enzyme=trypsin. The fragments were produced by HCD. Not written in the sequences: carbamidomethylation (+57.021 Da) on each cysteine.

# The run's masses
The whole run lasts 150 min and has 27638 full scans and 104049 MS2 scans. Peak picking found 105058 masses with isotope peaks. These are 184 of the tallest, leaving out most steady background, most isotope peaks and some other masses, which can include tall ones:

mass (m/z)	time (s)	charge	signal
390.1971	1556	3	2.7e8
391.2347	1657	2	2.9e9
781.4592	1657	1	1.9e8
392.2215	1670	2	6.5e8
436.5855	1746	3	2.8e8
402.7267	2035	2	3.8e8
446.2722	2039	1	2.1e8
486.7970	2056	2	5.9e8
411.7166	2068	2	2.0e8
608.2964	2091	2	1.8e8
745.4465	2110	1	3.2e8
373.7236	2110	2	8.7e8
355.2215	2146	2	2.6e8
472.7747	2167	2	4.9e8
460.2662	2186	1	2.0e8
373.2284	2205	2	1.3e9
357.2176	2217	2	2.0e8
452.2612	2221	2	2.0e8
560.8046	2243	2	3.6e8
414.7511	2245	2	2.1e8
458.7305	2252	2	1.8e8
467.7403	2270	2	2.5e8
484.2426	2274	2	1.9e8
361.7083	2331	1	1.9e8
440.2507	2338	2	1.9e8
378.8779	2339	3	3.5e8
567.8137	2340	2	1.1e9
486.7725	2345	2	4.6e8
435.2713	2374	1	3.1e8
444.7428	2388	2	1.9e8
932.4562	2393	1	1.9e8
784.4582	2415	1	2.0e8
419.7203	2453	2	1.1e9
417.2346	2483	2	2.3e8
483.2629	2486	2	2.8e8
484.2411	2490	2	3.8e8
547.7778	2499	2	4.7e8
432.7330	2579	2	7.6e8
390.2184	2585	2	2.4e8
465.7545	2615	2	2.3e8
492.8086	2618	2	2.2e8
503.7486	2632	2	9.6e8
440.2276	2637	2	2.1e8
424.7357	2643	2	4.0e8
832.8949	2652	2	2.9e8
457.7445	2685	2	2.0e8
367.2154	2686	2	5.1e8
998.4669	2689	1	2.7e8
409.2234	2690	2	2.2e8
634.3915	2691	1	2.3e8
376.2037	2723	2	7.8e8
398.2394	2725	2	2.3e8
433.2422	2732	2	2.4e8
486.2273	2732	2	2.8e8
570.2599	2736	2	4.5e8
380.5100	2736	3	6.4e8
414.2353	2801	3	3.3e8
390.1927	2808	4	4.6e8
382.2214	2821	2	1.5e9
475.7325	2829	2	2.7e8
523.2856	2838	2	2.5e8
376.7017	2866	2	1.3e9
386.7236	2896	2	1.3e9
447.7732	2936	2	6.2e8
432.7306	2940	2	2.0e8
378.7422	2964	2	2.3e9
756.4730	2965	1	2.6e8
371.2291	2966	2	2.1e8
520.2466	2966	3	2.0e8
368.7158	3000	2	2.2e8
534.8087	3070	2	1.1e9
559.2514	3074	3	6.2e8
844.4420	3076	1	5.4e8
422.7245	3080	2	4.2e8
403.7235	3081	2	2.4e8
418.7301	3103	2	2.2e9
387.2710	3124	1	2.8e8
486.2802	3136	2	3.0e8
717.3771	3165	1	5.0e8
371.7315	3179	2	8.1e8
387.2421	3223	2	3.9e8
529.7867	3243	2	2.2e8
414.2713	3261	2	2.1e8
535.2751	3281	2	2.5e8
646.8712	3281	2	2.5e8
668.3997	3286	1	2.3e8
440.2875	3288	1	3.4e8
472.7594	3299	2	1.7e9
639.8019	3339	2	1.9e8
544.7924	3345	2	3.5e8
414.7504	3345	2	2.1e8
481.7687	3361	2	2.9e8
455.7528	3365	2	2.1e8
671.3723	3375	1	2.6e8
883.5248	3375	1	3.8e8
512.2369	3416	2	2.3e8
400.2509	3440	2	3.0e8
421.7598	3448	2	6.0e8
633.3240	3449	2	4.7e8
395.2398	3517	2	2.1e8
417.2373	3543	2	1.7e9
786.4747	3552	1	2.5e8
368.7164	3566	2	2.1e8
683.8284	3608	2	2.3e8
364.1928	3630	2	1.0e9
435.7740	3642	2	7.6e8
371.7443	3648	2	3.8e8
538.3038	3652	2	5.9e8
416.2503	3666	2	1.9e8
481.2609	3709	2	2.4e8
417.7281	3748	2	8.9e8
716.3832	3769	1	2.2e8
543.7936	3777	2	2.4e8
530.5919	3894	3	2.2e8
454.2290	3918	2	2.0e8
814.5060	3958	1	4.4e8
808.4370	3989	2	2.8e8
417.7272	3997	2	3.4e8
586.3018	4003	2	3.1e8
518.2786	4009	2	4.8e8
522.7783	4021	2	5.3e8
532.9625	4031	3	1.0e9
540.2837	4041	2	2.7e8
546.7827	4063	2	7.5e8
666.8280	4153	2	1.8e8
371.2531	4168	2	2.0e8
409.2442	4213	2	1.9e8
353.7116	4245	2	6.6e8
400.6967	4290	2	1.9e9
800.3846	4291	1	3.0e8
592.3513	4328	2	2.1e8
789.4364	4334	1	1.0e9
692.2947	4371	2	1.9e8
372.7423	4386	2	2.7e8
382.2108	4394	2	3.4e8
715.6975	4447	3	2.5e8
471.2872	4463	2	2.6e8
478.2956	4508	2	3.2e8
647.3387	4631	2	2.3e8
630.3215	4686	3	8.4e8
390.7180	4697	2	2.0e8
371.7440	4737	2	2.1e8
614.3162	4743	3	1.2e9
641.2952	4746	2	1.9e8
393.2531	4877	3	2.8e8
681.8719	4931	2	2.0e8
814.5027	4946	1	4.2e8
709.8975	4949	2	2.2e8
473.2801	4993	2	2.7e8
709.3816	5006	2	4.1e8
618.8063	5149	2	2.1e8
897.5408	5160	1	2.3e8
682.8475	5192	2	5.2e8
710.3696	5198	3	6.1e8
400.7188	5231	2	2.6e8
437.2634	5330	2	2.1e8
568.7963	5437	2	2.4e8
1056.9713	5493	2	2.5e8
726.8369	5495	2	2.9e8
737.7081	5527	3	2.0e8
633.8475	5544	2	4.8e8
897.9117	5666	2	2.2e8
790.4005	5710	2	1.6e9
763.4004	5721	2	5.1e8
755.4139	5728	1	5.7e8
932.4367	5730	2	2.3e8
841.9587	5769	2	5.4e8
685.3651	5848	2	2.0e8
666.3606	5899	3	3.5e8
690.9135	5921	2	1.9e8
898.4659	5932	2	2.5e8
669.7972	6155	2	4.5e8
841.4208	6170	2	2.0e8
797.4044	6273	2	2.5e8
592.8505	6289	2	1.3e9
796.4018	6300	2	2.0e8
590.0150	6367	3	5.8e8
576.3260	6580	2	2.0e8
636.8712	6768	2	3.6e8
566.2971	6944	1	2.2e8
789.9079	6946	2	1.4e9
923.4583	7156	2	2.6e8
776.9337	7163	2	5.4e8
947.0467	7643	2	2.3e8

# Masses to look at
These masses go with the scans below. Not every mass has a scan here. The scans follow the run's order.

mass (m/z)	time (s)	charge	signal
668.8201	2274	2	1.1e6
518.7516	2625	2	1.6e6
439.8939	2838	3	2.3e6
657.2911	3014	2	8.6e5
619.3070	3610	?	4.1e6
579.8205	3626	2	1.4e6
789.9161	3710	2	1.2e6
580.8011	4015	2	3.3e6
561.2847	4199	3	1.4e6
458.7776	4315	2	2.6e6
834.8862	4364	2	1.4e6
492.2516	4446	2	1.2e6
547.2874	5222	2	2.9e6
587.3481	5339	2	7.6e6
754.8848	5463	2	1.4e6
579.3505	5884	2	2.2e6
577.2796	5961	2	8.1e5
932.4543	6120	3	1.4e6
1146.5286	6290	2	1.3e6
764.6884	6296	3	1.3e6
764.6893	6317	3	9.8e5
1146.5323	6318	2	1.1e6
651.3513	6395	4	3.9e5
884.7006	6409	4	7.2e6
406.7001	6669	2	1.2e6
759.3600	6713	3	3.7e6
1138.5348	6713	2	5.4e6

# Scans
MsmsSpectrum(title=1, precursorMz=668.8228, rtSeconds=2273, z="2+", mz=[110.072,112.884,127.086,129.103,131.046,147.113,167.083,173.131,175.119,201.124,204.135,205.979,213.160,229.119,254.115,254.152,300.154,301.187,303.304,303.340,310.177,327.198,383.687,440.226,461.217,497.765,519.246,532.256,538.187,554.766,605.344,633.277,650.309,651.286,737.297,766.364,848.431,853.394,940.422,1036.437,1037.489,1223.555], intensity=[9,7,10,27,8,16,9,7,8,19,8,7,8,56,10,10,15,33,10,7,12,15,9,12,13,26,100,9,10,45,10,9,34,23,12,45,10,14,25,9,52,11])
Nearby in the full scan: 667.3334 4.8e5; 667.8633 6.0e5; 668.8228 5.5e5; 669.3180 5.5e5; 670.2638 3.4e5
Proposed sequence: LDAPSSPHACPGK (prob. 99%)
What each peak is: H immonium = 110.072; y1-H2O = 129.103; y1 = 147.113; a2 = 201.124; y2 = 204.135; b2 = 229.119; b3 = 300.154; y3 = 301.187; y7^2 = 383.687; y4 = 461.217; y10^2 = 519.246; y5 = 532.256; y11^2 = 554.766; b7-H2O = 650.309; y7 = 766.364; y8 = 853.394; y9 = 940.422; b10 = 1036.437; y10 = 1037.489; y12 = 1223.555

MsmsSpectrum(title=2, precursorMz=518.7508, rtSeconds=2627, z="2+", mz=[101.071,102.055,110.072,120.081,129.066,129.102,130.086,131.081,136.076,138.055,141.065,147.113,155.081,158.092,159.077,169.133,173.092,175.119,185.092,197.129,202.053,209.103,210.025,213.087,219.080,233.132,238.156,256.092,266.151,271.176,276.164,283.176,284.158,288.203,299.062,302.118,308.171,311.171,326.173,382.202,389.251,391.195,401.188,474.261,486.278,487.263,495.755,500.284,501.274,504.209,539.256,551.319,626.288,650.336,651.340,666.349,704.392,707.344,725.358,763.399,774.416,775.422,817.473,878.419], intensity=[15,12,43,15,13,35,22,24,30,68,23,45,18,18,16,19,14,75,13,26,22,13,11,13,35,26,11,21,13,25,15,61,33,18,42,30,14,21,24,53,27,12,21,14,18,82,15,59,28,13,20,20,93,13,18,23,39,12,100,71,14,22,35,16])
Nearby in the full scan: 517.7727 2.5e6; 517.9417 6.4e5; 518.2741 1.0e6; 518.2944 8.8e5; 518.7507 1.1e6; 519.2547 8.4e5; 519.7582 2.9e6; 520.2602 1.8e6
Proposed sequence: ASDPDYQIK (prob. 99%)
What each peak is: Q immonium = 101.071; y1-H2O = 129.102; y1-NH3 = 130.086; a2 = 131.081; Y immonium = 136.076; b2-H2O = 141.065; y1 = 147.113; b2 = 159.077; b3-H2O = 256.092; y4^2 = 276.164; y6^2 = 382.202; PDYQ internal = 504.209; y4 = 551.319; y5 = 666.349; y6 = 763.399; y7 = 878.419

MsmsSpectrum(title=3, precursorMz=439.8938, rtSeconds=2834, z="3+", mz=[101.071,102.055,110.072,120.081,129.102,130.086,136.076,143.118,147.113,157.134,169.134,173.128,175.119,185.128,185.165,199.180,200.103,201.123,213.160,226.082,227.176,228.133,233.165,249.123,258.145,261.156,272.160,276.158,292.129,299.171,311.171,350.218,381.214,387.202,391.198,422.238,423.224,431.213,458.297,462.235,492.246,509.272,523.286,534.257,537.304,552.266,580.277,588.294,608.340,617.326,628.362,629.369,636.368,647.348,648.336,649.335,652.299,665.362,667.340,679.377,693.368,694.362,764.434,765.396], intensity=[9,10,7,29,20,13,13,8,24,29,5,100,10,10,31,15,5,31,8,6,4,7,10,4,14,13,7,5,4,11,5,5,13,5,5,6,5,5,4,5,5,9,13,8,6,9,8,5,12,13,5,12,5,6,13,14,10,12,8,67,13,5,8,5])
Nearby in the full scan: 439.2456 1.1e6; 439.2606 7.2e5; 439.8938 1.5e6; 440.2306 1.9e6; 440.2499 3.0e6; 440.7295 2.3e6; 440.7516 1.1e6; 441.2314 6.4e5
Proposed sequence: IVHSETVEFEK (prob. 99%)
What each peak is: E immonium = 102.055; H immonium = 110.072; F immonium = 120.081; y1-H2O = 129.102; y1-NH3 = 130.086; y1 = 147.113; a2 = 185.165; b2 = 213.160; y2-H2O = 258.145; y2 = 276.158; b3 = 350.218; y3 = 423.224; y4-H2O = 534.257; y4 = 552.266; b6-H2O = 649.335; b6 = 667.340

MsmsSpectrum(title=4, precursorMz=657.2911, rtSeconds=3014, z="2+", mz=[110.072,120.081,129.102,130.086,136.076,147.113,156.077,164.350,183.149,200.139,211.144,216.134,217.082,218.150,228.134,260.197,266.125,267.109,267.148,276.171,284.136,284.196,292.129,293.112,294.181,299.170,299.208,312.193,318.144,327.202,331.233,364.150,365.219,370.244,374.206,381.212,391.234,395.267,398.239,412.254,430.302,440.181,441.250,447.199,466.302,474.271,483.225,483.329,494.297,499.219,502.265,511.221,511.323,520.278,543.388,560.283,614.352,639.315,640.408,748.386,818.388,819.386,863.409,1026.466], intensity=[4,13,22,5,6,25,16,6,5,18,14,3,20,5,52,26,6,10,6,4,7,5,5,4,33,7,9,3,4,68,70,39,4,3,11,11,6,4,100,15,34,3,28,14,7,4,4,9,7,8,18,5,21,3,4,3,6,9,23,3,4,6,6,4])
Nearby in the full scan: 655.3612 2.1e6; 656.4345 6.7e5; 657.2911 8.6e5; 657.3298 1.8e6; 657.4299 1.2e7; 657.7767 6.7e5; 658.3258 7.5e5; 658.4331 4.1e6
Proposed sequence: ASEYDSALASGDK (prob. 50%); anything else (prob. 50%)
What each peak is: y1-H2O = 129.102; y1-NH3 = 130.086; Y immonium = 136.076; y1 = 147.113; y8 = 748.386; y9 = 863.409; y10 = 1026.466

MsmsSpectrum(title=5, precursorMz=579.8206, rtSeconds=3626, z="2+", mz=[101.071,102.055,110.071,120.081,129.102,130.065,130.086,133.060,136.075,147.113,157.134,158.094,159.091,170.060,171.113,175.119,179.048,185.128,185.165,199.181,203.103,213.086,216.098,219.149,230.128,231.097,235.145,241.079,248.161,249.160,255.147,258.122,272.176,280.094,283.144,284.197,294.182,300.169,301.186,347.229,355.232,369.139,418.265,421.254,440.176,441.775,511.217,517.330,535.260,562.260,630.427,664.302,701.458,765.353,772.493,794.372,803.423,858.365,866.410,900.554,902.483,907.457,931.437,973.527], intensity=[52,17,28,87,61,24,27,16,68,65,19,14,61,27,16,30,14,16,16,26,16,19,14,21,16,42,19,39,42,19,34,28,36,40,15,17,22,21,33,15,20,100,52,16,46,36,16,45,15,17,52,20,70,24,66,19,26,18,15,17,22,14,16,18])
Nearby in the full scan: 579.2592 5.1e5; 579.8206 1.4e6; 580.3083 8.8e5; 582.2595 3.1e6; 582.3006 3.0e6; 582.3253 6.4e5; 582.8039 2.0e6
Proposed sequence: EEQAALVAVTK (prob. 99%)
What each peak is: Q immonium = 101.071; a1 = 102.055; y1-H2O = 129.102; y1-NH3 = 130.086; y1 = 147.113; a2 = 231.097; b2-H2O = 241.079; y2 = 248.161; ALV internal = 284.197; y3 = 347.229; AALV internal = 355.232; b3-H2O = 369.139; y4 = 418.265; b4-H2O = 440.176; y9-H2O^2 = 441.775; b5-H2O = 511.217; y5 = 517.330; y6 = 630.427; y7 = 701.458; y8 = 772.493; y9 = 900.554

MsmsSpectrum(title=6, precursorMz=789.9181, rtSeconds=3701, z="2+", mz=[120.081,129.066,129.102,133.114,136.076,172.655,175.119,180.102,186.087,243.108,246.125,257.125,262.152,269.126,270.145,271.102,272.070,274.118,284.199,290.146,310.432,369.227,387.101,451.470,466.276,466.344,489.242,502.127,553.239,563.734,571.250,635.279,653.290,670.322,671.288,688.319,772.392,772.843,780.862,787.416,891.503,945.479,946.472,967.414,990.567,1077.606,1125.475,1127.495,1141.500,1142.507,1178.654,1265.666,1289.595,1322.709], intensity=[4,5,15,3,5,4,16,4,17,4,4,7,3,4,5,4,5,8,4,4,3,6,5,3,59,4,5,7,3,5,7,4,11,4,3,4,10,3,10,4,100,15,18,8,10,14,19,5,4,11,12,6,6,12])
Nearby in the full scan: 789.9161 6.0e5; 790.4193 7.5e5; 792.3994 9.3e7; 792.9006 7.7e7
Proposed sequence: ANAGSTSVPTNIPPPR (prob. 99%)
What each peak is: AG internal = 129.066; y1 = 175.119; b2 = 186.087; NAG internal = 243.108; b3 = 257.125; y3 = 369.227; y4 = 466.276; b7-H2O = 571.250; b8-H2O = 670.322; b8-NH3 = 671.288; b8 = 688.319; y8 = 891.503; y9 = 990.567; y10 = 1077.606; y11 = 1178.654; y12 = 1265.666; y13 = 1322.709

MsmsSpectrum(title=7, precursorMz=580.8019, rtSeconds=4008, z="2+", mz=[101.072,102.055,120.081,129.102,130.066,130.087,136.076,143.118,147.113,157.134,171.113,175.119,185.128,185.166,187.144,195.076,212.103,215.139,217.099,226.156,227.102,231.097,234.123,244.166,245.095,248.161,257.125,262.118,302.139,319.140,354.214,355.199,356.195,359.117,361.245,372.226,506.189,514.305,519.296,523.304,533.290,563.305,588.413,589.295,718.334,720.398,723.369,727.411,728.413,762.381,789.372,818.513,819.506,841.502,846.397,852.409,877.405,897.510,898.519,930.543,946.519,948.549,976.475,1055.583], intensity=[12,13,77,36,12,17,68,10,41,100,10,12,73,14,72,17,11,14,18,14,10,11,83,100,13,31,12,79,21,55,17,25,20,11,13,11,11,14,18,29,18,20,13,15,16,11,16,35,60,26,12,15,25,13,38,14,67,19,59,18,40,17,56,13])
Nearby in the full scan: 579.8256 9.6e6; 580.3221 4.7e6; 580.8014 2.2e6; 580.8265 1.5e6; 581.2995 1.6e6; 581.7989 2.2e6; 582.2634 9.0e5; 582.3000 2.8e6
Proposed sequence: ALVDNEFQPK (prob. 99%)
What each peak is: Q immonium = 101.072; E immonium = 102.055; F immonium = 120.081; y1-H2O = 129.102; y1-NH3 = 130.087; y1 = 147.113; a2 = 157.134; b2 = 185.128; y2-H2O = 226.156; y2 = 244.166; y3-H2O = 354.214; y3-NH3 = 355.199; DNE internal = 359.117; y3 = 372.226; DNEF internal = 506.189; y4 = 519.296; y6 = 762.381; b7 = 789.372; y7 = 877.405; y8 = 976.475

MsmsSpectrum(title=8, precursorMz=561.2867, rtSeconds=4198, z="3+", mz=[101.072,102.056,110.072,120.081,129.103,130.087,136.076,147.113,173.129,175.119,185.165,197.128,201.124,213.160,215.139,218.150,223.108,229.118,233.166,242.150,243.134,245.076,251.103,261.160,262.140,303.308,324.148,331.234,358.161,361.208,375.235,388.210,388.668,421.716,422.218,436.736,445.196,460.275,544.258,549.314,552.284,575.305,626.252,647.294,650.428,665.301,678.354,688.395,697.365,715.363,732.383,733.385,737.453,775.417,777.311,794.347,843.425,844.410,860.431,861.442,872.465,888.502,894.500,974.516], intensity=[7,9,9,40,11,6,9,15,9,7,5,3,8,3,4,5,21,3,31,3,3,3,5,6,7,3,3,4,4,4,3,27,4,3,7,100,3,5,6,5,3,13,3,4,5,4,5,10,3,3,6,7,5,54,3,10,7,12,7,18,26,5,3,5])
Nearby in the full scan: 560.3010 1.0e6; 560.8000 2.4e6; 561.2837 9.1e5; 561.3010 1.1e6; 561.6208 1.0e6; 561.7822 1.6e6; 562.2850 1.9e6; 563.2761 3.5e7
Proposed sequence: APHNSGTELSLDELAK (prob. 99%)
What each peak is: E immonium = 102.056; H immonium = 110.072; y1-H2O = 129.103; y1-NH3 = 130.087; y1 = 147.113; y2-NH3 = 201.124; y2 = 218.150; b7-H2O^2 = 324.148; y3 = 331.234; LDE internal = 358.161; y7^2 = 388.210; b8-H2O^2 = 388.668; SLDE internal = 445.196; y4 = 460.275; y5 = 575.305; b7-H2O = 647.294; b7 = 665.301; y6 = 688.395; y7 = 775.417; b8-NH3 = 777.311; b8 = 794.347; y8 = 888.502

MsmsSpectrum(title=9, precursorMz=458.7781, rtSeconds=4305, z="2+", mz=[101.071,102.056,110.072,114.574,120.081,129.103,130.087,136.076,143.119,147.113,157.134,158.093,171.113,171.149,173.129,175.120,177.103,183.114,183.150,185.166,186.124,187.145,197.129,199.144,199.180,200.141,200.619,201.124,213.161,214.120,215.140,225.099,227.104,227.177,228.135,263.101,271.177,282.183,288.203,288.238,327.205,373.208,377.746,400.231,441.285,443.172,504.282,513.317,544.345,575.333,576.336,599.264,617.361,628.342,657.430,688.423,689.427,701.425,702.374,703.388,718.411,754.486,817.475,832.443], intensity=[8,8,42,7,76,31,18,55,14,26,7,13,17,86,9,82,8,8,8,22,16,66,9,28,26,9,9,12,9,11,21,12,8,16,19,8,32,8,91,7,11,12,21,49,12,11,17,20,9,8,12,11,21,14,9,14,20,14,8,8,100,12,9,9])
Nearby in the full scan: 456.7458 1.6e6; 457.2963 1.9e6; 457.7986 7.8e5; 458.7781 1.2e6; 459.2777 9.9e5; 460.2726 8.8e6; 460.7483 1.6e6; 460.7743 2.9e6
Proposed sequence: VVTLTDLR (prob. 99%)
What each peak is: y1-NH3 = 158.093; a2 = 171.149; y1 = 175.120; b2 = 199.144; y2-NH3 = 271.177; b3-H2O = 282.183; y2 = 288.203; y4 = 504.282; y5 = 617.361; y6 = 718.411; y7 = 817.475

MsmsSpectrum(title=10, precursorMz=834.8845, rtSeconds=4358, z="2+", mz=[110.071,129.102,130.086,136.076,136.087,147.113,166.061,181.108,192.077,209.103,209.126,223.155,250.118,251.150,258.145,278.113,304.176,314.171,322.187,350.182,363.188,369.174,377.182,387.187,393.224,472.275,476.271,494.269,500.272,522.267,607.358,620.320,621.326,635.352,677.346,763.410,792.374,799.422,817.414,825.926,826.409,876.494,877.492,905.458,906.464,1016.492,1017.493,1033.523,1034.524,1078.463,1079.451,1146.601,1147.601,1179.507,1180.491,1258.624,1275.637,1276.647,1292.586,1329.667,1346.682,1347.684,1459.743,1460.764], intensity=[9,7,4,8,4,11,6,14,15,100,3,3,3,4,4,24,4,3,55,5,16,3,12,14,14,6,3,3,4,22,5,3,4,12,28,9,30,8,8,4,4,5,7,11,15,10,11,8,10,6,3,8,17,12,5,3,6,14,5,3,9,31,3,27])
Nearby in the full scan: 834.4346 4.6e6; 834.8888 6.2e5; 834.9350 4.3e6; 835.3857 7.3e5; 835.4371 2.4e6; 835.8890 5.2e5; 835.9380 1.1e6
Proposed sequence: YNVLTSEEDDNEIK (prob. 90%)
What each peak is: y1-H2O = 129.102; y1-NH3 = 130.086; Y immonium = 136.076; y1 = 147.113; a2 = 250.118; b2 = 278.113; b3 = 377.182; y9 = 1078.463; y10 = 1179.507; y11 = 1292.586

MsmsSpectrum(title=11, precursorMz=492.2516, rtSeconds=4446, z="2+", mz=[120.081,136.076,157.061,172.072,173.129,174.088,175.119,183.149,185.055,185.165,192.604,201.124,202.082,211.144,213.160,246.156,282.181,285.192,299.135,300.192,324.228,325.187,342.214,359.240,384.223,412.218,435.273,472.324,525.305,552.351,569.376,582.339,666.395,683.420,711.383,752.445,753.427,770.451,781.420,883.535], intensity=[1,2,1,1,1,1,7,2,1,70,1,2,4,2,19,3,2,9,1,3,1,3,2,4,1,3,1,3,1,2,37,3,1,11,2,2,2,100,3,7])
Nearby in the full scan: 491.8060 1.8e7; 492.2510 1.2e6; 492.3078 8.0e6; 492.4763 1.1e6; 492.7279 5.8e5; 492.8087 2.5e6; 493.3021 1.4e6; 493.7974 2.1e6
Proposed sequence: GNTEFFIR (prob. 90%)
What each peak is: F immonium = 120.081; b2 = 172.072; y1 = 175.119; y3 = 435.273; y4 = 582.339; y5 = 711.383

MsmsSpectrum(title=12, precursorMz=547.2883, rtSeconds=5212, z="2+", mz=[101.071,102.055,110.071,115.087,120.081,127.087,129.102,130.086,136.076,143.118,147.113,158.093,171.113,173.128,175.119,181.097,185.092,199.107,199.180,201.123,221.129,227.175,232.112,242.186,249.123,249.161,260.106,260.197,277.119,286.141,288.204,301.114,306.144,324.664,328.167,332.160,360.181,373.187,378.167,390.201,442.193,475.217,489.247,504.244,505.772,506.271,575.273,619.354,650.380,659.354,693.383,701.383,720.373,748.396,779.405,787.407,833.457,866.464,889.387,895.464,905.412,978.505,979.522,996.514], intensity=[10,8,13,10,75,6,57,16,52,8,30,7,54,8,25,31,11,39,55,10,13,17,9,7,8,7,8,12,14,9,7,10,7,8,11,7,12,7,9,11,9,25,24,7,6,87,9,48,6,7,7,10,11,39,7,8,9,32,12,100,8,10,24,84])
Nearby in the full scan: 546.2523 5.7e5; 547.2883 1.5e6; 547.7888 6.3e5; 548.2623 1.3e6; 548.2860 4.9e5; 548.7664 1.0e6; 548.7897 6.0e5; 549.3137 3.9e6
Proposed sequence: PTFEIPYAR (prob. 99%)
What each peak is: E immonium = 102.055; F immonium = 120.081; Y immonium = 136.076; y1-NH3 = 158.093; a2 = 171.113; y1 = 175.119; b2-H2O = 181.097; b2 = 199.107; TF-CO internal = 221.129; TF internal = 249.123; FE internal = 277.119; b3-H2O = 328.167; PYA internal = 332.160; TFE internal = 378.167; FEI internal = 390.201; b4 = 475.217; y4-NH3 = 489.247; y4 = 506.271; y5 = 619.354; y6 = 748.396; y7 = 895.464; y8-H2O = 978.505; y8 = 996.514

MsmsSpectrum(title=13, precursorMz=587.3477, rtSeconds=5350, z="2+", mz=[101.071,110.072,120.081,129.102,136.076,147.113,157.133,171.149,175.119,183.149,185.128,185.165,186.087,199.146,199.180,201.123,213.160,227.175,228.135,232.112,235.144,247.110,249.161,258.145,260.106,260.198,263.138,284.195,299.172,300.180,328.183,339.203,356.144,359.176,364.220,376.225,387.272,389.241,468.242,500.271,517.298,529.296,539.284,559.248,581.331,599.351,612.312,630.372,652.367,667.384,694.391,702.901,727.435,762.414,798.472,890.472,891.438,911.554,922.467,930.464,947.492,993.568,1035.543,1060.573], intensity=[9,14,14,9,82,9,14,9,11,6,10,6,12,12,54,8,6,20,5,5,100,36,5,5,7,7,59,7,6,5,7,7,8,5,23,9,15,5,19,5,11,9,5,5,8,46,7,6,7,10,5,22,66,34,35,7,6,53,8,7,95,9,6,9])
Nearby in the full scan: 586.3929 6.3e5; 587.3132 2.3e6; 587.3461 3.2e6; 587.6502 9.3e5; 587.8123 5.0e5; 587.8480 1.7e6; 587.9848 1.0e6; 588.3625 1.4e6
Proposed sequence: YVIAPIQELK (prob. 99%)
What each peak is: Q immonium = 101.071; y1-H2O = 129.102; Y immonium = 136.076; y1 = 147.113; IA-CO internal = 157.133; IA internal = 185.128; VI-CO internal = 185.165; VI internal = 213.160; a2 = 235.144; y2 = 260.198; b2 = 263.138; VIA internal = 284.195; PIQ internal = 339.203; y6^2 = 364.220; b3 = 376.225; y3 = 389.241; PIQE internal = 468.242; y4-NH3 = 500.271; y4 = 517.298; PIQEL internal = 581.331; y6 = 727.435; y7 = 798.472; y8 = 911.554

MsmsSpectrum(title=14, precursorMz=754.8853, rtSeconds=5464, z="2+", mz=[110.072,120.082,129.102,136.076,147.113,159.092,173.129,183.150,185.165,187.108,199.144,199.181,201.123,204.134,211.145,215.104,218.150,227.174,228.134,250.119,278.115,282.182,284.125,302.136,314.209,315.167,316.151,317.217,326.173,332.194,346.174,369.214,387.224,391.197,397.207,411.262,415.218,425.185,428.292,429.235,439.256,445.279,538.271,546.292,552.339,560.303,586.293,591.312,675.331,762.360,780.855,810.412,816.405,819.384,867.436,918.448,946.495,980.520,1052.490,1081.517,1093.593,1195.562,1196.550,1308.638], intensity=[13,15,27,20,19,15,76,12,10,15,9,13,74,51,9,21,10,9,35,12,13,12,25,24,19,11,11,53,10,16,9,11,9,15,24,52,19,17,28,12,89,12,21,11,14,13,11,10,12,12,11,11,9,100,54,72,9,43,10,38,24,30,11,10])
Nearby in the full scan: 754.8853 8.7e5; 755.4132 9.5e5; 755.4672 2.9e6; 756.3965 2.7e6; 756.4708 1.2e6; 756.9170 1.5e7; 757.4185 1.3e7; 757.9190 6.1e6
Proposed sequence: SLLNYVGSDDLQGK (prob. 99%)
What each peak is: y1-H2O = 129.102; Y immonium = 136.076; y1 = 147.113; a2 = 173.129; y2-NH3 = 187.108; LL-CO internal = 199.181; b2 = 201.123; y2 = 204.134; LL internal = 227.174; LN internal = 228.134; NY-CO internal = 250.119; NY internal = 278.115; b3 = 314.209; y3-NH3 = 315.167; y3 = 332.194; LNY internal = 391.197; y4 = 445.279; y5 = 560.303; b5 = 591.312; y6 = 675.331; y7 = 762.360; y8 = 819.384; y9 = 918.448; y10 = 1081.517; y11 = 1195.562; y12 = 1308.638

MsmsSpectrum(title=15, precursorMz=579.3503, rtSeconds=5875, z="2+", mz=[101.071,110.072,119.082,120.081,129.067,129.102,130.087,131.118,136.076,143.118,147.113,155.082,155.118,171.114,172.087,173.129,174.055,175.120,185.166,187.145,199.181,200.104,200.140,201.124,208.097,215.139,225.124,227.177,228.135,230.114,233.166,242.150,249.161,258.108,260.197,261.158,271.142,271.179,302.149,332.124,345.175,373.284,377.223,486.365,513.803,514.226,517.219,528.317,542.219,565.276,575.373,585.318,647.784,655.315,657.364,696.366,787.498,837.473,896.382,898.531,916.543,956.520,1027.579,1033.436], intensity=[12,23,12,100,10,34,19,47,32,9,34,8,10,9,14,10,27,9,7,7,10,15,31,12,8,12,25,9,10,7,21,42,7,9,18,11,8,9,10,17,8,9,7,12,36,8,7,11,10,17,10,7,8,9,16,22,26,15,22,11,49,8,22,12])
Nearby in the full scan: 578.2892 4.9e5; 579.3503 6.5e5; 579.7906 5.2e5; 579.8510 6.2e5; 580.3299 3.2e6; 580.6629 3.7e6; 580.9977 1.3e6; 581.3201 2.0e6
Proposed sequence: IQEGPFLIIK (prob. 99%)
What each peak is: Q immonium = 101.071; F immonium = 120.081; y1-H2O = 129.102; y1-NH3 = 130.087; y1 = 147.113; b2-NH3 = 225.124; b2 = 242.150; y2 = 260.197; GPF internal = 302.149; y3 = 373.284; y4 = 486.365; y9-H2O^2 = 513.803; b6-NH3 = 655.315; y7 = 787.498; y8-H2O = 898.531; y8 = 916.543; y9-NH3 = 1027.579

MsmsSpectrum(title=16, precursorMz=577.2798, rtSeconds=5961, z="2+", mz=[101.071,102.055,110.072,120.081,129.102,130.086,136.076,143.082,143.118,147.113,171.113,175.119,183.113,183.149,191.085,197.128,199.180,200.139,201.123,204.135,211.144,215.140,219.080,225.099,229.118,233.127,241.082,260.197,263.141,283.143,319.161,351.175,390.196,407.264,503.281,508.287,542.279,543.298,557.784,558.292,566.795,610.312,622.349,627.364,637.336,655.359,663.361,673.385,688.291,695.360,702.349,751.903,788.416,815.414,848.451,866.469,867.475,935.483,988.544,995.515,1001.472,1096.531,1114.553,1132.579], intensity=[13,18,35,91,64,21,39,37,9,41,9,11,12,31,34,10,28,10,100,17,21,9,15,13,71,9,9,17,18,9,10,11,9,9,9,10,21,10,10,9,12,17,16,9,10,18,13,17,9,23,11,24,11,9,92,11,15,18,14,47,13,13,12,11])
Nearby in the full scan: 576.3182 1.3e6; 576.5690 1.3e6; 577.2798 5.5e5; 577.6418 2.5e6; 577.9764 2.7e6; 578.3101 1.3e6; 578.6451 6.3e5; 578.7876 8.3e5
Proposed sequence: SMFDGILADGK (prob. 99%)
What each peak is: F immonium = 120.081; y1-H2O = 129.102; y1-NH3 = 130.086; y1 = 147.113; a2 = 191.085; y2 = 204.135; b2 = 219.080; y3 = 319.161; y4 = 390.196; y5 = 503.281; y7 = 673.385; y8 = 788.416; y9 = 935.483
Looks chimeric with: VELGLSHFPESQFLK, charge 3, m/z 577.64; its peaks: b2 = 229.118; y2 = 260.197; y3 = 407.264; y7 = 848.451; y8 = 995.515; y9 = 1132.579

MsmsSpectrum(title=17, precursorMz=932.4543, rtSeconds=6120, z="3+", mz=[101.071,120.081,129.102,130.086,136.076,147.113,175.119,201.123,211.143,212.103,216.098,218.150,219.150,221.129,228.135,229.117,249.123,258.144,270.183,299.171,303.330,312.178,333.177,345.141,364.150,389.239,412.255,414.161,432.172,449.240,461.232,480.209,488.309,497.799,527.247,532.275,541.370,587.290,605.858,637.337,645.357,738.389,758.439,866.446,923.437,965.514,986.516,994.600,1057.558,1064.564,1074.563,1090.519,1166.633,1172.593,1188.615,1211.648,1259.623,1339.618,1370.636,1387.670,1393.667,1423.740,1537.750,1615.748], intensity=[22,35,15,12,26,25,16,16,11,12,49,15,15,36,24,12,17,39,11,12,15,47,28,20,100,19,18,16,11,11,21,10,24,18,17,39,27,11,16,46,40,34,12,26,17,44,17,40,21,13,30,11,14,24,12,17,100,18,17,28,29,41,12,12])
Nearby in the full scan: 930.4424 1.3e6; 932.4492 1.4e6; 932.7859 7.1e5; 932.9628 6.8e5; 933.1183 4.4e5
Proposed sequence: TNESIASYQTYNPDFVVQTPLDHR (prob. 90%)
What each peak is: Q immonium = 101.071; F immonium = 120.081; Y immonium = 136.076; y1 = 175.119; b2 = 216.098; y2 = 312.178; b3 = 345.141; b4-H2O = 414.161; b4 = 432.172; SYQT internal = 480.209; b5-H2O = 527.247; y5 = 637.337; y6 = 738.389; y7 = 866.446; y8 = 965.514; y9 = 1064.564; y18^2 = 1090.519; y10 = 1211.648; y12 = 1423.740; y13 = 1537.750
Looks chimeric with: TFDLQSDANNILAQGEK, charge 2, m/z 932.46; its peaks: y1 = 147.113; b2 = 249.123; y3 = 333.177; b3 = 364.150; y4 = 461.232; y5 = 532.275; y6 = 645.357; y7 = 758.439; y10 = 1057.558; y11 = 1172.593; y12 = 1259.623; y13 = 1387.670

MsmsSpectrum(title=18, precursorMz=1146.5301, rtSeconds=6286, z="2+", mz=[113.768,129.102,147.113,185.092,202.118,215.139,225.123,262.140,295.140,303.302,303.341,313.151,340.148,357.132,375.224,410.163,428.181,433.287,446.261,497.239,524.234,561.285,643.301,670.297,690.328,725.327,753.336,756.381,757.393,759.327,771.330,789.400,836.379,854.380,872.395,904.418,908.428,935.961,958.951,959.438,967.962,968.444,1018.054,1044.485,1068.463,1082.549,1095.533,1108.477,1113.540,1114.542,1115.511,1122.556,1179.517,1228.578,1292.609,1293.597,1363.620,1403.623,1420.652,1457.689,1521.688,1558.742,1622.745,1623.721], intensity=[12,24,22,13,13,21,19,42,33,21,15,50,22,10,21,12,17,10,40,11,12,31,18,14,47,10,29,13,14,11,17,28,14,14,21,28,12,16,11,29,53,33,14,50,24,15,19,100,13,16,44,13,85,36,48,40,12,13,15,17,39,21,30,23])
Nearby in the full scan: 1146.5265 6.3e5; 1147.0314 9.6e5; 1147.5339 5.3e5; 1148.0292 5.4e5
Proposed sequence: EIDPSQTTQLAGM(+15.99)DVEDALDK (prob. 99%)
What each peak is: y1-H2O = 129.102; y1 = 147.113; PS internal = 185.092; a2 = 215.139; b2-H2O = 225.123; y2 = 262.140; PSQ-H2O internal = 295.140; PSQ internal = 313.151; b3-H2O = 340.148; y3 = 375.224; y4 = 446.261; b5-H2O = 524.234; y5 = 561.285; PSQTTQ internal = 643.301; b6 = 670.297; y6 = 690.328; b7-H2O = 753.336; y7 = 789.400; b8-H2O = 854.380; b8 = 872.395; y8 = 904.418; y18-H2O^2 = 958.951; y18-NH3^2 = 959.438; y18^2 = 967.962; y10-CH4SO = 1044.485; b10-H2O = 1095.533; y10 = 1108.477; b10 = 1113.540; b10 isotope = 1114.542; y11-CH4SO = 1115.511; y11 = 1179.517; y12 = 1292.609; y13-NH3 = 1403.623; y13 = 1420.652; y14 = 1521.688; y15 = 1622.745

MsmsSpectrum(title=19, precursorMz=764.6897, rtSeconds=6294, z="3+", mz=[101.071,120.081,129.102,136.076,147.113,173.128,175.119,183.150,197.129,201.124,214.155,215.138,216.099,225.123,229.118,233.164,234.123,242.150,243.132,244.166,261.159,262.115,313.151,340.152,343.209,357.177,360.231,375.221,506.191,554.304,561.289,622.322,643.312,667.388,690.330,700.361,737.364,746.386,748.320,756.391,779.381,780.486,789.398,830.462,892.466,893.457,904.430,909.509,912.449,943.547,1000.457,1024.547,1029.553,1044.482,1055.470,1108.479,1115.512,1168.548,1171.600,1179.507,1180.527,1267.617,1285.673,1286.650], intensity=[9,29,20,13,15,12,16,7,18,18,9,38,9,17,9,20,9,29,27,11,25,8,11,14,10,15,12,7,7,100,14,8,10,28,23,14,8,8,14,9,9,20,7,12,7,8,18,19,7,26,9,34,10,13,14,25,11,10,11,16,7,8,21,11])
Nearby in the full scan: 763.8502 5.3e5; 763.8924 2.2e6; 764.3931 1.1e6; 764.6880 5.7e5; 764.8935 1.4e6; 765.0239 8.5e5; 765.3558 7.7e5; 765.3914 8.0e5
The same neutral mass as scan 18, in a different charge state and at about the same time. Recurring here: scan 18's y1, y3, y5, y6, y7, y8, y10 and y11.
Proposed sequence: EIDPSQTTQLAGM(+15.99)DVEDALDK (prob. 99%)
What each peak is: Q immonium = 101.071; y1-H2O = 129.102; y1 = 147.113; a2 = 215.138; b2-H2O = 225.123; LAG internal = 242.150; b2 = 243.132; PSQ internal = 313.151; b3-H2O = 340.152; y3 = 375.221; y5 = 561.289; y6 = 690.330; y7 = 789.398; y8 = 904.430; b9 = 1000.457; y10-CH4SO = 1044.482; y10 = 1108.479; y11-CH4SO = 1115.512; y11 = 1179.507
Looks chimeric with: IENFDELIPNPAR, charge 2, m/z 764.39; its peaks: y1 = 175.119; y3 = 343.209; b3 = 357.177; y5 = 554.304; y6 = 667.388; y8 = 909.509; y9 = 1024.547

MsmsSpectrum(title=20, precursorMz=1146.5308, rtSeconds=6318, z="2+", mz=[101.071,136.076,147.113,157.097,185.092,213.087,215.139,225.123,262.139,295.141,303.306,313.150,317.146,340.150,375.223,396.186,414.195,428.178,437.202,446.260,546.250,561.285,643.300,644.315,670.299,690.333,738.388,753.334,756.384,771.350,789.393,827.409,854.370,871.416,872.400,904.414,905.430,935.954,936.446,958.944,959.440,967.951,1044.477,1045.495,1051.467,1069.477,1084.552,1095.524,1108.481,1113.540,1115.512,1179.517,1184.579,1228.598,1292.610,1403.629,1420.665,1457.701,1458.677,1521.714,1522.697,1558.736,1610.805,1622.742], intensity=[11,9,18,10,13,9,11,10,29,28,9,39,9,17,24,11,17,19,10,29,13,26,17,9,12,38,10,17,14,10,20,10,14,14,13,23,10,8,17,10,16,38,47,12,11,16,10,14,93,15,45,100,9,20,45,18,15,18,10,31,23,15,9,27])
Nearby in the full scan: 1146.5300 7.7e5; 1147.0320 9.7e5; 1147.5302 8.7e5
Same neutral mass as scan 19, at another charge and at about the same time. The peaks in common include that scan's y1, y3, y5, y6, y7, y8, y10 and y11.
Proposed sequence: EIDPSQTTQLAGM(+15.99)DVEDALDK (prob. 99%)
What each peak is: Q immonium = 101.071; y1 = 147.113; PS-CO internal = 157.097; PS internal = 185.092; DP internal = 213.087; a2 = 215.139; b2-H2O = 225.123; y2 = 262.139; PSQ-H2O internal = 295.141; PSQ internal = 313.150; SQT internal = 317.146; b3-H2O = 340.150; y3 = 375.223; PSQT internal = 414.195; DPSQ internal = 428.178; b4-H2O = 437.202; y4 = 446.260; y5 = 561.285; PSQTTQ internal = 643.300; b6 = 670.299; y6 = 690.333; b7-H2O = 753.334; b7 = 771.350; y7 = 789.393; b8 = 872.400; y8 = 904.414; y18-CH4SO^2 = 935.954; y18-H2O^2 = 958.944; y18-NH3^2 = 959.440; y18^2 = 967.951; y10-CH4SO = 1044.477; y9 = 1051.467; b10-H2O = 1095.524; y10 = 1108.481; b10 = 1113.540; y11 = 1179.517; b11 = 1184.579; y12-CH4SO = 1228.598; y12 = 1292.610; y13-NH3 = 1403.629; y13 = 1420.665; y14-CH4SO = 1457.701; y14 = 1521.714; y15 = 1622.742

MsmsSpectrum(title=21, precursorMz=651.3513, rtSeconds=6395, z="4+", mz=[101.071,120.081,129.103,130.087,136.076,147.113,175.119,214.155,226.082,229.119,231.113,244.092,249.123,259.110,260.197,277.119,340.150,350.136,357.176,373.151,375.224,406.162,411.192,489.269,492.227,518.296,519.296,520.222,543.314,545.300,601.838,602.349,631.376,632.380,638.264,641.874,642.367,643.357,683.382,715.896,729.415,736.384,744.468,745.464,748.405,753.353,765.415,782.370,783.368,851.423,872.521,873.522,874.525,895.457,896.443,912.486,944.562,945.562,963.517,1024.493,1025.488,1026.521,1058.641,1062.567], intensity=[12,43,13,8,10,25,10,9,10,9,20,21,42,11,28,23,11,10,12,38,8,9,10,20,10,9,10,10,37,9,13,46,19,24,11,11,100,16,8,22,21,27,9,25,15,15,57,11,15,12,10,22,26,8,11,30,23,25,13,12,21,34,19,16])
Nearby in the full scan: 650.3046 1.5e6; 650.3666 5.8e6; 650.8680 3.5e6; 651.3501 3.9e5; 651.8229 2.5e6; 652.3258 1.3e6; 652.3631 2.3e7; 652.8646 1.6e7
Proposed sequence: ANHSKPIPPFLLDLDSQSVPDALK (prob. 90%)
What each peak is: Q immonium = 101.071; F immonium = 120.081; y1-H2O = 129.103; y1-NH3 = 130.087; y1 = 147.113; y2 = 260.197; y5 = 543.314; b10^2 = 545.300; b11^2 = 601.838; b13^2 = 715.896; y7 = 729.415; b7 = 748.405
Looks chimeric with: QDLAQIIELTR, charge 2, m/z 650.37; its peaks: y1 = 175.119; b2 = 244.092; b3 = 357.176; y4 = 518.296; y5 = 631.376; y7 = 872.521

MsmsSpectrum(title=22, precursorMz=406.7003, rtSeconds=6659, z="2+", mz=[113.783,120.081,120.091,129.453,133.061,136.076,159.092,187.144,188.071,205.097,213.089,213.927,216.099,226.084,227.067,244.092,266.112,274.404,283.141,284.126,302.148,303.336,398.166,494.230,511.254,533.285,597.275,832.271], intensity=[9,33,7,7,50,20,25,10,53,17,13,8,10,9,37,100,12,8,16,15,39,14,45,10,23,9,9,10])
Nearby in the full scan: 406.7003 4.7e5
Proposed sequence: DPANIPW (prob. 50%); DPANLPW (prob. 50%)
Leucine and isoleucine cannot be told apart here.
What each peak is, assuming the first: W immonium = 159.092; y1 = 205.097; b2 = 213.089; b3-H2O = 266.112; PAN internal = 283.141; b3 = 284.126; y2 = 302.148; b4 = 398.166; b5-NH3 = 494.230; b5 = 511.254

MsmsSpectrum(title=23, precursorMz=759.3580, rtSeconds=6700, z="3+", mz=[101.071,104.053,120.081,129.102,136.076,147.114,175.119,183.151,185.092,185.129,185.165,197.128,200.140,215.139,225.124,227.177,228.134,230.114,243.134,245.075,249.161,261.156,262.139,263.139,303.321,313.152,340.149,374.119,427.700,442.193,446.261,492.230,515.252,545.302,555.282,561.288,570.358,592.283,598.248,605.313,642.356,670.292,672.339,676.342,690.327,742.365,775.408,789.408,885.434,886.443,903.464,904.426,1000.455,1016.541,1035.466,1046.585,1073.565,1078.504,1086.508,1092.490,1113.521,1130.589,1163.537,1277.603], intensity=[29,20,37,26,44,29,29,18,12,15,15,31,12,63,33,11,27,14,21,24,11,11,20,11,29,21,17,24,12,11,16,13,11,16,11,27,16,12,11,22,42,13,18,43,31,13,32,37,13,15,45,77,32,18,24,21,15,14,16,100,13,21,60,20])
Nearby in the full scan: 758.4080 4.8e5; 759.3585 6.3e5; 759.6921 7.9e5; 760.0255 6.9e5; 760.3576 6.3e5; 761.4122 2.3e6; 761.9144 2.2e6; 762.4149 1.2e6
Against scan 18, this peptide measures about 15.99 Da lighter. The peaks in common include scan 18's b10, y1, y2, y4, y5, y6, y7 and y8. Moved by the same mass: that scan's y10 to 1092.490, y11 to 1163.537.
Proposed sequence: EIDPSQTTQLAGMDVEDALDK (prob. 99%)
What each peak is: Q immonium = 101.071; M immonium = 104.053; y1-H2O = 129.102; y1 = 147.114; PS internal = 185.092; LA internal = 185.129; a2 = 215.139; b2-H2O = 225.124; QT internal = 230.114; b2 = 243.134; ED internal = 245.075; y2 = 262.139; PSQ internal = 313.152; b3-H2O = 340.149; y4 = 446.261; y5 = 561.288; b6 = 670.292; y6 = 690.327; y7 = 789.408; y8 = 904.426; b9 = 1000.455; y9 = 1035.466; y10 = 1092.490; b10 = 1113.521; y11 = 1163.537

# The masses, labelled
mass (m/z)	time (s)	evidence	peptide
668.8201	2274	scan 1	LDAPSSPHACPGK
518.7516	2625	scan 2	ASDPDYQIK
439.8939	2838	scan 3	IVHSETVEFEK
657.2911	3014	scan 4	ASEYDSALASGDK (uncertain)
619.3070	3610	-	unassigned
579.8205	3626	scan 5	EEQAALVAVTK
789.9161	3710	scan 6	ANAGSTSVPTNIPPPR
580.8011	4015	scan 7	ALVDNEFQPK
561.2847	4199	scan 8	APHNSGTELSLDELAK
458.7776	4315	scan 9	VVTLTDLR
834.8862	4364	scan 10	YNVLTSEEDDNEIK
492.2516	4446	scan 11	GNTEFFIR
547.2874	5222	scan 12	PTFEIPYAR
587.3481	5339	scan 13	YVIAPIQELK
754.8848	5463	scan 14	SLLNYVGSDDLQGK
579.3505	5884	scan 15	IQEGPFLIIK
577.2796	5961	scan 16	SMFDGILADGK
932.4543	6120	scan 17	TNESIASYQTYNPDFVVQTPLDHR
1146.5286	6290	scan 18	EIDPSQTTQLAGM(+15.99)DVEDALDK
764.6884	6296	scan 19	EIDPSQTTQLAGM(+15.99)DVEDALDK
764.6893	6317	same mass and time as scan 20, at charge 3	EIDPSQTTQLAGM(+15.99)DVEDALDK
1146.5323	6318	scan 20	EIDPSQTTQLAGM(+15.99)DVEDALDK
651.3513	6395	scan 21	ANHSKPIPPFLLDLDSQSVPDALK
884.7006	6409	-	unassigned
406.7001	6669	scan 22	DPANIPW (I or L uncertain)
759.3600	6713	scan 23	EIDPSQTTQLAGMDVEDALDK
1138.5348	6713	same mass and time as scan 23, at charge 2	EIDPSQTTQLAGMDVEDALDK